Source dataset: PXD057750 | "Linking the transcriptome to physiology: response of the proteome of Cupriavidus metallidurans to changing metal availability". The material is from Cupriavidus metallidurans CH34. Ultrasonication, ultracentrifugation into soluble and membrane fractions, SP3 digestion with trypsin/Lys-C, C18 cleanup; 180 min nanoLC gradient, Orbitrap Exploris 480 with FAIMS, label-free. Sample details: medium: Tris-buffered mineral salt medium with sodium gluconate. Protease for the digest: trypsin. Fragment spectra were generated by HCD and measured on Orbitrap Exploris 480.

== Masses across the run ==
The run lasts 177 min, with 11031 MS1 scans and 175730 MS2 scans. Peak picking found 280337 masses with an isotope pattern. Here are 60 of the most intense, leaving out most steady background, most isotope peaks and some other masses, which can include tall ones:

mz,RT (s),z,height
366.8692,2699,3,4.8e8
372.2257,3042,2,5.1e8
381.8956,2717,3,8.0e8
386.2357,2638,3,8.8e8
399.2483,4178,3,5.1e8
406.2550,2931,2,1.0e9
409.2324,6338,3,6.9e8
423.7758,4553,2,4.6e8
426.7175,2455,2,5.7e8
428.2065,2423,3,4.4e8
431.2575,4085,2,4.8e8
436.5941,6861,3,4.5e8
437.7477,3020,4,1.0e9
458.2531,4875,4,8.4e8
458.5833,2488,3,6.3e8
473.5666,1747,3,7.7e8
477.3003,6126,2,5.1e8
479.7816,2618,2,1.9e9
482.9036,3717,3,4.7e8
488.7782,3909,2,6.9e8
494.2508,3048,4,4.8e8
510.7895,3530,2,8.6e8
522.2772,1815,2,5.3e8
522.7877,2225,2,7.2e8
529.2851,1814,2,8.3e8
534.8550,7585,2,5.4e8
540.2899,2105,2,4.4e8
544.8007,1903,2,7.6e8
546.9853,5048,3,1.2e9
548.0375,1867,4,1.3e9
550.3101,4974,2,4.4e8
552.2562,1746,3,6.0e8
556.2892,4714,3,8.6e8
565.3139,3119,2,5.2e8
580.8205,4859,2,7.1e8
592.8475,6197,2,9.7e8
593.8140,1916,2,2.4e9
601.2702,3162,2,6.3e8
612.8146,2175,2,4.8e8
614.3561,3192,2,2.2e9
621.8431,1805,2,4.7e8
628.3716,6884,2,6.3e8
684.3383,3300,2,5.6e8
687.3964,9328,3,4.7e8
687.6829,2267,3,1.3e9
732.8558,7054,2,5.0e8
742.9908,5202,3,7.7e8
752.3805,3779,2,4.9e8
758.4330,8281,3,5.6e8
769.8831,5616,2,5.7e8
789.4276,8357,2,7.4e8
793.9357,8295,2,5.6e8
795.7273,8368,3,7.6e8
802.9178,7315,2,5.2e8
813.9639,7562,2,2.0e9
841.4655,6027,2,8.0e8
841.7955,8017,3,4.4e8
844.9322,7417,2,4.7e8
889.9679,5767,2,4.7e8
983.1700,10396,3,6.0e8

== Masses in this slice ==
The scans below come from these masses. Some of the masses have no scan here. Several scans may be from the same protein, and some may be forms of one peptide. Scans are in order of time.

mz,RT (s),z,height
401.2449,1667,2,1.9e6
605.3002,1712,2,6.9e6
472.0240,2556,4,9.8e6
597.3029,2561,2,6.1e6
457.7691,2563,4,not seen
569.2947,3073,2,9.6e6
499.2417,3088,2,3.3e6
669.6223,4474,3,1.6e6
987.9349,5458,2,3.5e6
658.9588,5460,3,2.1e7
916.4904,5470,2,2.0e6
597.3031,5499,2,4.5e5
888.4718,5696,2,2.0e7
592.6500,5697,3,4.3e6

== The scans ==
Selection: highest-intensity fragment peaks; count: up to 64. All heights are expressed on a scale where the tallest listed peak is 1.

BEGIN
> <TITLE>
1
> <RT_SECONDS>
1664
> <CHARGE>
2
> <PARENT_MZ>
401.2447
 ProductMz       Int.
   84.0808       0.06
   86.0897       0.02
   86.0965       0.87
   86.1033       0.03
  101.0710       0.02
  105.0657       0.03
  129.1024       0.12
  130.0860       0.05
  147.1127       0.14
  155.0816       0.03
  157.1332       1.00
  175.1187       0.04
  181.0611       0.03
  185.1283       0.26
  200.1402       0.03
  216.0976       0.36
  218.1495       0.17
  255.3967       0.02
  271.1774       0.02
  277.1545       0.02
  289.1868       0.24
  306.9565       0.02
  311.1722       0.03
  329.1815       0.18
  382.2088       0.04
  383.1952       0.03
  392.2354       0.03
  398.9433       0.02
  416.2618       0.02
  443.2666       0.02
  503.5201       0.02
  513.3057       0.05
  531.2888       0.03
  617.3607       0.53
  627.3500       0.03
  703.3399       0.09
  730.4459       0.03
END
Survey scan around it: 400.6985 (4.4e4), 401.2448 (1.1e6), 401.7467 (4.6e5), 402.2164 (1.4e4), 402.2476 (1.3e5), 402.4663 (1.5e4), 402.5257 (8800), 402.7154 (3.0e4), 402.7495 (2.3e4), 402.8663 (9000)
Assignments:
147.1127 y1 +K
218.1495 y2 +A
289.1868 y3 +A
617.3607 y6 +SQI
730.4459 y7 +L
185.1283 b2 +AL
513.3057 b5 +SQI
129.1024 y1-H2O
130.0860 y1-NH3
200.1402 y2-H2O
271.1774 y3-H2O
382.2088 b4-H2O
383.1952 b4-NH3
157.1332 a2
392.2354 prec-H2O++
216.0976 internal SQ
311.1722 internal LSQ-H2O
329.1815 internal LSQ
84.0808 K-NH3 immonium
86.0965 L/I immonium
101.0710 Q immonium
Match: ALSQIAAK, probability 0.99
Source protein: Malate dehydrogenase (mdh, Q1LKG0)

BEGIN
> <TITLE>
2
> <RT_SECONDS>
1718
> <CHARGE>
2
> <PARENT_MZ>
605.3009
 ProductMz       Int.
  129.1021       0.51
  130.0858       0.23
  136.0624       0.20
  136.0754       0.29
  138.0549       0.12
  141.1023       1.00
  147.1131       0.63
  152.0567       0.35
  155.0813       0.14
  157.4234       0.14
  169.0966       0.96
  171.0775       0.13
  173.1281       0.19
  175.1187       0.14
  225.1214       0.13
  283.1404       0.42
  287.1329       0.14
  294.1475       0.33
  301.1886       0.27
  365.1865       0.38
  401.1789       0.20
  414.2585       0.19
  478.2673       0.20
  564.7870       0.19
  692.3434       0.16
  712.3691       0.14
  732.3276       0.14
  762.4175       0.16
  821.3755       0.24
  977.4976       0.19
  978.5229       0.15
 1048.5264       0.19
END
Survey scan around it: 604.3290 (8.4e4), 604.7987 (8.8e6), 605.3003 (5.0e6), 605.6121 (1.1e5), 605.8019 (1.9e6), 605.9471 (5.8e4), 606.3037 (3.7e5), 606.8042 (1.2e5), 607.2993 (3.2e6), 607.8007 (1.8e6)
Assignments:
147.1131 y1 +K
294.1475 y2 +M(+15.99)
365.1865 y3 +A
478.2673 y4 +I
712.3691 y6 +AY
169.0966 b2 +PA
283.1404 b3 +N
732.3276 b7
129.1021 y1-H2O
130.0858 y1-NH3
301.1886 y3-CH4SO
762.4175 y7-CH4SO
977.4976 y9-CH4SO
141.1023 a2
287.1329 internal ANT
401.1789 internal ANTN
136.0754 Y immonium
Match: PANTNAYIAM(+15.99)K, probability 0.99
Source protein: Malate dehydrogenase (mdh, Q1LKG0)

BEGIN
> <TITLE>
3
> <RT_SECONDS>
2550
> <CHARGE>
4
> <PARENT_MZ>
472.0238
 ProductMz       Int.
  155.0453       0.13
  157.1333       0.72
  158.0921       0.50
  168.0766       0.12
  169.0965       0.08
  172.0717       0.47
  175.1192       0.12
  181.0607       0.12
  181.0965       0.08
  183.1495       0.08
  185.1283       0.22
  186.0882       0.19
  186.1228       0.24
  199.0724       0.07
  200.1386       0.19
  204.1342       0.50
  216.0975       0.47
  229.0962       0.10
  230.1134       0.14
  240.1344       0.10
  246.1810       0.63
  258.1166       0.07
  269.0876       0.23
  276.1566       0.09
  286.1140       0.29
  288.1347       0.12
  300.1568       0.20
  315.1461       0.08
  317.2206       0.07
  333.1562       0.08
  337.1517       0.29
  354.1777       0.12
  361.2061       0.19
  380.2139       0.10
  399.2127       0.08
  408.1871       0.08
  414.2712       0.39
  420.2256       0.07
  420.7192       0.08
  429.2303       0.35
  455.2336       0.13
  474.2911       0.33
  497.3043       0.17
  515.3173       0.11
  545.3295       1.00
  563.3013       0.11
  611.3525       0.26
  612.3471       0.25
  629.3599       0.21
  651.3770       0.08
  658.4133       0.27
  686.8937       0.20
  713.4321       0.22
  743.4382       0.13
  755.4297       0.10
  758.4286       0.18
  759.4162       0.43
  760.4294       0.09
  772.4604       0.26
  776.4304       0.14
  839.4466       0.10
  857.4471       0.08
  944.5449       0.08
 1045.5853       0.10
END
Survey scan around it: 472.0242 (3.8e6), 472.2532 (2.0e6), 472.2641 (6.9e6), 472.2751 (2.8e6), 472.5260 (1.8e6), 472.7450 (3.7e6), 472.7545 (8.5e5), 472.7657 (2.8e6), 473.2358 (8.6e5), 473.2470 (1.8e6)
Assignments:
276.1566 y2 +EK
563.3013 y5 +SSI
759.4162 y7 +PV
380.2139 y7++
944.5449 y9 +GK
1045.5853 y10 +T
651.3770 y12++ +AK(+57.02)
686.8937 y13++ +A
743.4382 y14++ +I
185.1283 b2 +AL
612.3471 b12++
157.1333 a2
Match: ALSQIAAK(+57.02)TGKPVSSIEK, probability 0.70
Source protein: Malate dehydrogenase (mdh, Q1LKG0), if the peptide is right

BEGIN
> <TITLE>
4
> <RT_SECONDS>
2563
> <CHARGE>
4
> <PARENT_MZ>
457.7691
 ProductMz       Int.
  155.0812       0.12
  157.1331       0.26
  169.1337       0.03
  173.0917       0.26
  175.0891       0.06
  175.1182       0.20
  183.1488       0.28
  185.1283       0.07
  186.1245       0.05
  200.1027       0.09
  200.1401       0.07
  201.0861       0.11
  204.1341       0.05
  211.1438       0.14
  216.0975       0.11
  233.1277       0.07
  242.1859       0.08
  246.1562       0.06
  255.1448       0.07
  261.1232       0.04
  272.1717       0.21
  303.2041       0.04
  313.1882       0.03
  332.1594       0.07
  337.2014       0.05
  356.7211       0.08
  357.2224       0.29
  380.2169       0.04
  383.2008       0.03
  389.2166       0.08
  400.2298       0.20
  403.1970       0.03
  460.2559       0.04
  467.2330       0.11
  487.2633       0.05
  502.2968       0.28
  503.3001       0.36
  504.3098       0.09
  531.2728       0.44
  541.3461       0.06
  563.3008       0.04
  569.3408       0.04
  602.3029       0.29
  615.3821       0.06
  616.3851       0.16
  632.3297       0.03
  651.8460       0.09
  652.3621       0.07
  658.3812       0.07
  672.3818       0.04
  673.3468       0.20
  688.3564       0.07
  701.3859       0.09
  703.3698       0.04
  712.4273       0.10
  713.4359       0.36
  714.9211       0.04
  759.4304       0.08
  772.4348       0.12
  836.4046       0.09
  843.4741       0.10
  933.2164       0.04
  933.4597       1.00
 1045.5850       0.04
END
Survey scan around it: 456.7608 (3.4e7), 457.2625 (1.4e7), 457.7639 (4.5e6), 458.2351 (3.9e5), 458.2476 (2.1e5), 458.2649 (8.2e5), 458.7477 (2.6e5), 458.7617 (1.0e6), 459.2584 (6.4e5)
Assignments:
563.3008 y5
759.4304 y7 +PV
380.2169 y7++
1045.5850 y10 +TGK
658.3812 y13++ +AAK
714.9211 y14++ +I
185.1283 b2 +AL
357.2224 b11+++
157.1331 a2
Match: ALSQIAAKTGKPVSSIEK, probability 0.60
Source protein: Malate dehydrogenase (mdh, Q1LKG0), if the peptide is right

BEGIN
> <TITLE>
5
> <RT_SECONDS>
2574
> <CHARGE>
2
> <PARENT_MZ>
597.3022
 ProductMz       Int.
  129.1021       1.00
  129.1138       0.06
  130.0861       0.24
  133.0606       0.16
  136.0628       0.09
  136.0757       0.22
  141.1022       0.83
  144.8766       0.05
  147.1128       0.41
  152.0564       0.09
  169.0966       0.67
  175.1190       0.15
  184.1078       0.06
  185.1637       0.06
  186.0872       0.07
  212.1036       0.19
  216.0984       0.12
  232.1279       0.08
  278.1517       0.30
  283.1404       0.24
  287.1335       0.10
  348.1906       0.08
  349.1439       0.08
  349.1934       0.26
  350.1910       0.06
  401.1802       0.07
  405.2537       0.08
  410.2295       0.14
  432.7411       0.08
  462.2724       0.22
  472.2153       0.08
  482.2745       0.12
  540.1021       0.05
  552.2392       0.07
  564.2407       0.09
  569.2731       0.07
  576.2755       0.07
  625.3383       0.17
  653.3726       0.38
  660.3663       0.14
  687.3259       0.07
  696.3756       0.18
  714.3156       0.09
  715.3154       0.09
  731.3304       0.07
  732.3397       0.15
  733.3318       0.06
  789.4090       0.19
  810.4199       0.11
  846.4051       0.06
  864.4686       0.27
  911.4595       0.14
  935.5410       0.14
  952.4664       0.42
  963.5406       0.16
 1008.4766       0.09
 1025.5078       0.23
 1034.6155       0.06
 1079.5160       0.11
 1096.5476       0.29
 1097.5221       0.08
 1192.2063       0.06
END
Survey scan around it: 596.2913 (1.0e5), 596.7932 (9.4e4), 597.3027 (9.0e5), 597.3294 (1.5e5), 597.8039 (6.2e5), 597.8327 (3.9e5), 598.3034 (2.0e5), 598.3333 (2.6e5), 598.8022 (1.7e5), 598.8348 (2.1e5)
Relative to scan 2, this peptide measures about 16.00 Da lighter. Shared peaks include that scan's b2, b3, b7 and y1. Shifted by that mass: that scan's y2 to 278.1517, y3 to 349.1934, y4 to 462.2724, y6 to 696.3756.
Assignments:
147.1128 y1 +K
278.1517 y2 +M
349.1934 y3 +A
462.2724 y4 +I
625.3383 y5 +Y
696.3756 y6 +A
810.4199 y7 +N
911.4595 y8 +T
1025.5078 y9 +N
1096.5476 y10 +A
169.0966 b2 +PA
283.1404 b3 +N
569.2731 b6 +TNA
732.3397 b7 +Y
129.1021 y1-H2O
130.0861 y1-NH3
1008.4766 y9-NH3
1079.5160 y10-NH3
552.2392 b6-NH3
714.3156 b7-H2O
715.3154 b7-NH3
141.1022 a2
186.0872 internal AN
216.0984 internal NT
287.1335 internal ANT
348.1906 internal AYI
401.1802 internal ANTN
136.0757 Y immonium
Match: PANTNAYIAMK, probability 0.99
Source protein: Malate dehydrogenase (mdh, Q1LKG0)

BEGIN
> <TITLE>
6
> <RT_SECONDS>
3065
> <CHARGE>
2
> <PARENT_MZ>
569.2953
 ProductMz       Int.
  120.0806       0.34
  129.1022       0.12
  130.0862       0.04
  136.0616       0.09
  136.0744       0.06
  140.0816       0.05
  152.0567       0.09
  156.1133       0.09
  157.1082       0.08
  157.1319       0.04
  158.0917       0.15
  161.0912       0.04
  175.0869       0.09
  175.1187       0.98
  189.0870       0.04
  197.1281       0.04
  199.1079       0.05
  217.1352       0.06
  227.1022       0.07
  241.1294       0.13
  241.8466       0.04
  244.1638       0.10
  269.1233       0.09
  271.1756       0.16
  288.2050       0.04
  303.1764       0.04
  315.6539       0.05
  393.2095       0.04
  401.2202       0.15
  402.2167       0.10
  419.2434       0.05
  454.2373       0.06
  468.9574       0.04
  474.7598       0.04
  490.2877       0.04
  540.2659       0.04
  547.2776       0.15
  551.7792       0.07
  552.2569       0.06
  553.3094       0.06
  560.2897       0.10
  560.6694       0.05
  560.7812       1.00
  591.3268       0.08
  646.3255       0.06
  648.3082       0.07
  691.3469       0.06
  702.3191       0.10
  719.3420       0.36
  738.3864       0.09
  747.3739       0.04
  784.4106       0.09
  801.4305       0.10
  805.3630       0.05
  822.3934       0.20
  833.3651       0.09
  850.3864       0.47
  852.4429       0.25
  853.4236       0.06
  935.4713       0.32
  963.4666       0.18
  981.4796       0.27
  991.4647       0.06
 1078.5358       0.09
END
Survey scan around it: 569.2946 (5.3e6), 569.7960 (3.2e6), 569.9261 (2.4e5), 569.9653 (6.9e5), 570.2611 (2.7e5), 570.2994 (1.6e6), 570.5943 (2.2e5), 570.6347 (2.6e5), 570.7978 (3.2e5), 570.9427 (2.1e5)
Assignments:
175.1187 y1 +R
288.2050 y2 +L
419.2434 y3 +M
490.2877 y4 +A
591.3268 y5 +T
738.3864 y6 +F
852.4429 y7 +N
981.4796 y8 +E
648.3082 b5
719.3420 b6 +A
850.3864 b7 +M
963.4666 b8 +L
157.1082 y1-H2O
158.0917 y1-NH3
271.1756 y2-NH3
402.2167 y3-NH3
269.1233 b2-NH3
315.6539 b5-H2O++
702.3191 b6-NH3
833.3651 b7-NH3
691.3469 a6
822.3934 a7
935.4713 a8
560.2897 prec-H2O++
560.7812 prec-NH3++
120.0806 F immonium
Match: RENFTAMLR, probability 0.99
Source protein: Malate dehydrogenase (mdh, Q1LKG0)

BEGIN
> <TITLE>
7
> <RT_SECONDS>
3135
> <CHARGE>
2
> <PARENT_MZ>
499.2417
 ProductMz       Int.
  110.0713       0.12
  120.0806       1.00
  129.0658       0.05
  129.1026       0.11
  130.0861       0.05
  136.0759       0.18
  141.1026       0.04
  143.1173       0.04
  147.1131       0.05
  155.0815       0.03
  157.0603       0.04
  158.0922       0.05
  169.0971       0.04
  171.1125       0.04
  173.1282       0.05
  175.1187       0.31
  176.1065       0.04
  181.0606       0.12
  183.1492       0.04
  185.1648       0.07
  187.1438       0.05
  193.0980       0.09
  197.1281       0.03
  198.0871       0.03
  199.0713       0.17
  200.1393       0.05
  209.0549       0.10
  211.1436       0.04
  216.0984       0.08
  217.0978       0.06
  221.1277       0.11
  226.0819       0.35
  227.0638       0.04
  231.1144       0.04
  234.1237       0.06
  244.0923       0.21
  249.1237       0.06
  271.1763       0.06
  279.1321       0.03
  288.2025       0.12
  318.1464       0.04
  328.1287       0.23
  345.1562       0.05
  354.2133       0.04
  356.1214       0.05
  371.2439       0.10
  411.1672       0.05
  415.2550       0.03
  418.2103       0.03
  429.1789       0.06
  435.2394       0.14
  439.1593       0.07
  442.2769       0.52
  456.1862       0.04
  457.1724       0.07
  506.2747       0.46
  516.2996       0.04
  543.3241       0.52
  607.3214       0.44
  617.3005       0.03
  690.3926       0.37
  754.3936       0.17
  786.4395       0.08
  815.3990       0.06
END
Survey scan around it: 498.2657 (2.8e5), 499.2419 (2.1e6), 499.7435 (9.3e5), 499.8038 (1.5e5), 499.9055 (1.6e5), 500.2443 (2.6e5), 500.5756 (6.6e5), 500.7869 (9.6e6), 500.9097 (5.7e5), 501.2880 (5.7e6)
Assignments:
175.1187 y1 +R
288.2025 y2 +L
435.2394 y3 +M(+15.99)
506.2747 y4 +A
607.3214 y5 +T
754.3936 y6 +F
244.0923 b2 +EN
158.0922 y1-NH3
271.1763 y2-NH3
418.2103 y3-NH3
442.2769 y4-CH4SO
543.3241 y5-CH4SO
690.3926 y6-CH4SO
226.0819 b2-H2O
227.0638 b2-NH3
216.0984 a2
221.1277 internal FT-CO
231.1144 internal FT-H2O
249.1237 internal FT
120.0806 F immonium
Match: ENFTAM(+15.99)LR, probability 0.99
Source protein: Malate dehydrogenase (mdh, Q1LKG0)

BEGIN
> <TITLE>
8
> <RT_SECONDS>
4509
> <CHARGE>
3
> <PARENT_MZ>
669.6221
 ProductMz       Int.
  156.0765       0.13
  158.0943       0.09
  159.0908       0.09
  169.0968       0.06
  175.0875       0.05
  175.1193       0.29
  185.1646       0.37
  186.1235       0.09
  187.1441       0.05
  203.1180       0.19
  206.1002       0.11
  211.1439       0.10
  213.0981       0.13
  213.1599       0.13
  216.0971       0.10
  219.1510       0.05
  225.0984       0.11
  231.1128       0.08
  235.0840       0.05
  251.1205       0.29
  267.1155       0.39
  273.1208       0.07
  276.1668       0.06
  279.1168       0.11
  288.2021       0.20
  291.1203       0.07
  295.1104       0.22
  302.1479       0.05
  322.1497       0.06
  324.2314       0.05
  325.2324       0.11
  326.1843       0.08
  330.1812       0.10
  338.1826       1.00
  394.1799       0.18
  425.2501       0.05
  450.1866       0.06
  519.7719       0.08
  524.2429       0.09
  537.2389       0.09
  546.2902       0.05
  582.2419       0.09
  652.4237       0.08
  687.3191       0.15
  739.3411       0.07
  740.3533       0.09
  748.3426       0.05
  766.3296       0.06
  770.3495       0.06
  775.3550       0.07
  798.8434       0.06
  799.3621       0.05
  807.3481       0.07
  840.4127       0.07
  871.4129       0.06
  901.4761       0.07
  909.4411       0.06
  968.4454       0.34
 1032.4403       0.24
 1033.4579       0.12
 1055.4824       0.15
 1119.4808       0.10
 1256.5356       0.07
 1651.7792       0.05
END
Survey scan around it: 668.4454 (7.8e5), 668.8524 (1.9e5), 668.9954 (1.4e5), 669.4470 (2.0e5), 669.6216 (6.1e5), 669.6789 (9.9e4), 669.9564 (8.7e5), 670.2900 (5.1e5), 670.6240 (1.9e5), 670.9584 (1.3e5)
Assignments:
175.1193 y1 +R
338.1826 y2 +Y
524.2429 y4 +AD
687.3191 y5 +Y
1032.4403 y8 +PTM(+15.99)
1119.4808 y9 +S
1256.5356 y10 +H
807.3481 y13++ +WGN
295.1104 b2 +M(+15.99)F
394.1799 b3 +V
158.0943 y1-NH3
770.3495 y6-CH4SO
968.4454 y8-CH4SO
1055.4824 y9-CH4SO
798.8434 y13-NH3++
231.1128 b2-CH4SO
330.1812 b3-CH4SO
267.1155 a2
322.1497 internal HSP
159.0908 W immonium
Match: M(+15.99)FVWGNHSPTM(+15.99)YADYR, probability 0.99
Source protein: Malate dehydrogenase (mdh, Q1LKG0)

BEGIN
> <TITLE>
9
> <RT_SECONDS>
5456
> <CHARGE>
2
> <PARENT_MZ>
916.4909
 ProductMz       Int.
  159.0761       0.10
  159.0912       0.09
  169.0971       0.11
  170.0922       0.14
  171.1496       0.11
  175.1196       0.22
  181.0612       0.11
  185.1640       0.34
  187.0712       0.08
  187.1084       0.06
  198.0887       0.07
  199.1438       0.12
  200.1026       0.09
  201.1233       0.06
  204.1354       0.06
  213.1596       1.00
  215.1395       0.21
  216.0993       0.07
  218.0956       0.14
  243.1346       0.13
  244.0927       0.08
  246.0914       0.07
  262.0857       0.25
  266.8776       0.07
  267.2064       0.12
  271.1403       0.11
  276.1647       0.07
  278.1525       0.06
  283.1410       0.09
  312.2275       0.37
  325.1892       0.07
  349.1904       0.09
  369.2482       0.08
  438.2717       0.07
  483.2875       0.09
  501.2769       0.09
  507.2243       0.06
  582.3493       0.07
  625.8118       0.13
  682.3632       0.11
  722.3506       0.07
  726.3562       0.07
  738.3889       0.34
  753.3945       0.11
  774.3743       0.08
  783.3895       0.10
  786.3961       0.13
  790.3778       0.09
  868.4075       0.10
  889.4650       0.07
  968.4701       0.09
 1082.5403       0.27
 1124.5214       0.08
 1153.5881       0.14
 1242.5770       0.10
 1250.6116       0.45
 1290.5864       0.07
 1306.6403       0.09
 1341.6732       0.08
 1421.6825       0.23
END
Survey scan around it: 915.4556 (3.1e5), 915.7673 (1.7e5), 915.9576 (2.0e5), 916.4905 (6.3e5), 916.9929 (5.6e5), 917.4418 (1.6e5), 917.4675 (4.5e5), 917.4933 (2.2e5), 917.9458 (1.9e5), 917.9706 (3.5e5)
Assignments: none
Match: unassigned

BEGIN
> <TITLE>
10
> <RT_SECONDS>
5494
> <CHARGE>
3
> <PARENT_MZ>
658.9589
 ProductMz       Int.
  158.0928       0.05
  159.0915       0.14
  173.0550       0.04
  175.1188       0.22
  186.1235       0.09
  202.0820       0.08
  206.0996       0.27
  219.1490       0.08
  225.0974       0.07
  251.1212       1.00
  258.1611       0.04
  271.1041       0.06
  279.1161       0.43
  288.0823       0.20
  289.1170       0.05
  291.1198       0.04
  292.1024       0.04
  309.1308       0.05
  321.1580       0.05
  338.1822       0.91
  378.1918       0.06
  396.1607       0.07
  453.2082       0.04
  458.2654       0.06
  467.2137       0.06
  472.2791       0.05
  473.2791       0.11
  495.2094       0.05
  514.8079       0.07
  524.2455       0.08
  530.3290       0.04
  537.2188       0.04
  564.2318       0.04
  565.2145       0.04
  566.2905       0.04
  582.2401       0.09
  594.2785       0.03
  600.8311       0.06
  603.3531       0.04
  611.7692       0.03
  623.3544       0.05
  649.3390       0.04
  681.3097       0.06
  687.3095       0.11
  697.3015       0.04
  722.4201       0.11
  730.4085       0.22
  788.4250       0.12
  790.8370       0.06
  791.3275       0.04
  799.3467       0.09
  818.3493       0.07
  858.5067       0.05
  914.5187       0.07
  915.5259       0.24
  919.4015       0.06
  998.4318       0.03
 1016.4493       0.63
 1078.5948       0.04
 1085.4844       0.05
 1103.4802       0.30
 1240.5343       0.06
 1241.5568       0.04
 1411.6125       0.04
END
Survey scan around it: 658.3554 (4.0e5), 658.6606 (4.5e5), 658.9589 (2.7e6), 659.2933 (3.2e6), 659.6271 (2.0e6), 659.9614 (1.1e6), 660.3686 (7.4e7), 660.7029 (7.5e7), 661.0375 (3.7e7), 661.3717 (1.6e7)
Against scan 8, this peptide measures about 31.99 Da lighter. The peaks in common include scan 8's y1, y2, y4 and y5.
Assignments:
175.1188 y1 +R
338.1822 y2 +Y
453.2082 y3 +D
524.2455 y4 +A
687.3095 y5 +Y
818.3493 y6 +M
919.4015 y7 +T
1016.4493 y8 +P
1103.4802 y9 +S
1240.5343 y10 +H
1411.6125 y12 +GN
799.3467 y13++ +W
279.1161 b2 +MF
158.0928 y1-NH3
321.1580 y2-NH3
998.4318 y8-H2O
611.7692 y10-H2O++
697.3015 y12-H2O++
790.8370 y13-NH3++
251.1212 a2
225.0974 internal HS
309.1308 internal GNH
396.1607 internal TMY
495.2094 internal WGNH
159.0915 W immonium
Match: MFVWGNHSPTMYADYR, probability 0.99
Source protein: Malate dehydrogenase (mdh, Q1LKG0)

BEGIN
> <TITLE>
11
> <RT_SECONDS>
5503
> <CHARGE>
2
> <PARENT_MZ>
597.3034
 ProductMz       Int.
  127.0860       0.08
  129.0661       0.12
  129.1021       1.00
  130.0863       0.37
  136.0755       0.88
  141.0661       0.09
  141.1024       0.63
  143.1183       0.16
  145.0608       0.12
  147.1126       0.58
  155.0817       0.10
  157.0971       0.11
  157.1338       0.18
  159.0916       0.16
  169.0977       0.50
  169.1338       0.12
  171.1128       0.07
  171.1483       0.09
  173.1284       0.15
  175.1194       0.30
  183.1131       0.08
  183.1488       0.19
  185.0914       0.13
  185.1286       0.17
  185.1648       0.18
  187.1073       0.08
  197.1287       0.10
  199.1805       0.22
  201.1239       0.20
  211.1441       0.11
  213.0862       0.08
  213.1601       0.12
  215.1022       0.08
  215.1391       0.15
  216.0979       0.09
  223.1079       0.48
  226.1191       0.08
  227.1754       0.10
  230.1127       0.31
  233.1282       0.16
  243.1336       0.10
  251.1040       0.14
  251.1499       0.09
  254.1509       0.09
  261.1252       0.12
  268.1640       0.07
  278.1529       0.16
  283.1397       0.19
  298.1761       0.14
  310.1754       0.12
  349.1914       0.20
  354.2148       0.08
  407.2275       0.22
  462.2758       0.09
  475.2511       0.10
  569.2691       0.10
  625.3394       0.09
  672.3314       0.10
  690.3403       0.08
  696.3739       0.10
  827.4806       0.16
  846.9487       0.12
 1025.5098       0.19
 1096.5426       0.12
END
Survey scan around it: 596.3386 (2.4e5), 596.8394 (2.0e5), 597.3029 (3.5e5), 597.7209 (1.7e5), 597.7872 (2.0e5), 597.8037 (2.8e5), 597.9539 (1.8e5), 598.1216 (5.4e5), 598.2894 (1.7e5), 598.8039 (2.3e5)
Same precursor as scan 5, but 49 min later. The peaks in common include that scan's y1, y2, y3, y4, y5, y6, y9 and y10.
Assignments:
147.1126 y1 +K
278.1529 y2 +M
349.1914 y3 +A
462.2758 y4 +I
625.3394 y5 +Y
696.3739 y6 +A
1025.5098 y9 +NTN
1096.5426 y10 +A
169.0977 b2 +PA
283.1397 b3 +N
569.2691 b6 +TNA
129.1021 y1-H2O
130.0863 y1-NH3
261.1252 y2-NH3
141.1024 a2
136.0755 Y immonium
Match: PANTNAYIAMK, probability 0.99
Source protein: Malate dehydrogenase (mdh, Q1LKG0)

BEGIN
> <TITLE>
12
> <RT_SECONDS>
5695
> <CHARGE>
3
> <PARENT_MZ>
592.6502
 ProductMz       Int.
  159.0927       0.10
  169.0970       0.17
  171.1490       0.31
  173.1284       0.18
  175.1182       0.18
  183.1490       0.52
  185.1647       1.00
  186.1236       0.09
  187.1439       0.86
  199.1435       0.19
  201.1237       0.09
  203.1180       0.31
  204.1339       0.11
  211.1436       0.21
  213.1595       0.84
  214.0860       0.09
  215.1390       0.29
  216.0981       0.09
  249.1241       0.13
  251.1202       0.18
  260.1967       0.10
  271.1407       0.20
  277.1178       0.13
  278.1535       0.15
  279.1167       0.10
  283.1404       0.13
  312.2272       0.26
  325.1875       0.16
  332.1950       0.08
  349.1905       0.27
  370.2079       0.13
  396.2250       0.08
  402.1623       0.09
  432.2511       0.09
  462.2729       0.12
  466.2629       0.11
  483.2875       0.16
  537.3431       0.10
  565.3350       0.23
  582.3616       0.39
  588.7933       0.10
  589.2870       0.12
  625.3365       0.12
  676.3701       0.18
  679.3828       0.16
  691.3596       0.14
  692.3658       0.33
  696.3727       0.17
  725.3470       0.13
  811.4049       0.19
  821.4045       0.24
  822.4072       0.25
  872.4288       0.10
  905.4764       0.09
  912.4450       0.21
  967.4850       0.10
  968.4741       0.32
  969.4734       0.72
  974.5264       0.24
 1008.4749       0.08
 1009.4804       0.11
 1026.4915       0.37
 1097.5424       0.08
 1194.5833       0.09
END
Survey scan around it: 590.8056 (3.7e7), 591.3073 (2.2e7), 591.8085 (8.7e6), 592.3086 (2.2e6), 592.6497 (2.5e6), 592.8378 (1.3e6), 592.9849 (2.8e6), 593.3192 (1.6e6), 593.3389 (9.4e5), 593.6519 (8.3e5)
Compared with scan 11, the neutral mass is about 582.34 Da heavier. Recurring here: that scan's y2, y3, y4, y5 and y6.
Assignments:
278.1535 y2 +MK
349.1905 y3 +A
462.2729 y4 +I
625.3365 y5 +Y
696.3727 y6 +A
811.4049 y7 +N(+0.98)
912.4450 y8 +T
1026.4915 y9 +N
1097.5424 y10 +A
1194.5833 y11 +P
213.1595 b2 +VL
312.2272 b3 +V
582.3616 b6 +VGN
1008.4749 y9-H2O
588.7933 y11-H2O++
589.2870 y11-NH3++
565.3350 b6-NH3
185.1647 a2
271.1407 internal VGN
283.1404 internal NPA
370.2079 internal VVGN
402.1623 internal ANTN(+0.98)
Match: VLVVGNPANTN(+0.98)AYIAMK, probability 0.98
Source protein: Malate dehydrogenase (mdh, Q1LKG0)

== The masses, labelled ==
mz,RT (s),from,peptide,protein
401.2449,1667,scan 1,ALSQIAAK,mdh
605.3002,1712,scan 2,PANTNAYIAM(+15.99)K,mdh
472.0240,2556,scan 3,ALSQIAAK(+57.02)TGKPVSSIEK (uncertain),"mdh, if the peptide is right"
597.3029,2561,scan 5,PANTNAYIAMK,mdh
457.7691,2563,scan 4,ALSQIAAKTGKPVSSIEK (uncertain),"mdh, if the peptide is right"
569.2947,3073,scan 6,RENFTAMLR,mdh
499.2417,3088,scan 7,ENFTAM(+15.99)LR,mdh
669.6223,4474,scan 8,M(+15.99)FVWGNHSPTM(+15.99)YADYR,mdh
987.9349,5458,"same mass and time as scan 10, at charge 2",MFVWGNHSPTMYADYR,mdh
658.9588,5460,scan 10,MFVWGNHSPTMYADYR,mdh
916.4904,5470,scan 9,unassigned,-
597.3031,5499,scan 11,PANTNAYIAMK,mdh
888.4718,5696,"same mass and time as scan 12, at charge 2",VLVVGNPANTN(+0.98)AYIAMK,mdh
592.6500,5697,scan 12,VLVVGNPANTN(+0.98)AYIAMK,mdh

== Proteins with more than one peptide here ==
- Scans 1, 2, 5, 6, 7, 8, 10, 11 and 12: 6 peptides of Malate dehydrogenase (mdh, Q1LKG0). These scans cover residues 127-143, 150-158, 164-171 and 182-197 of its 327 residues. Scans 3 and 4 may belong here too.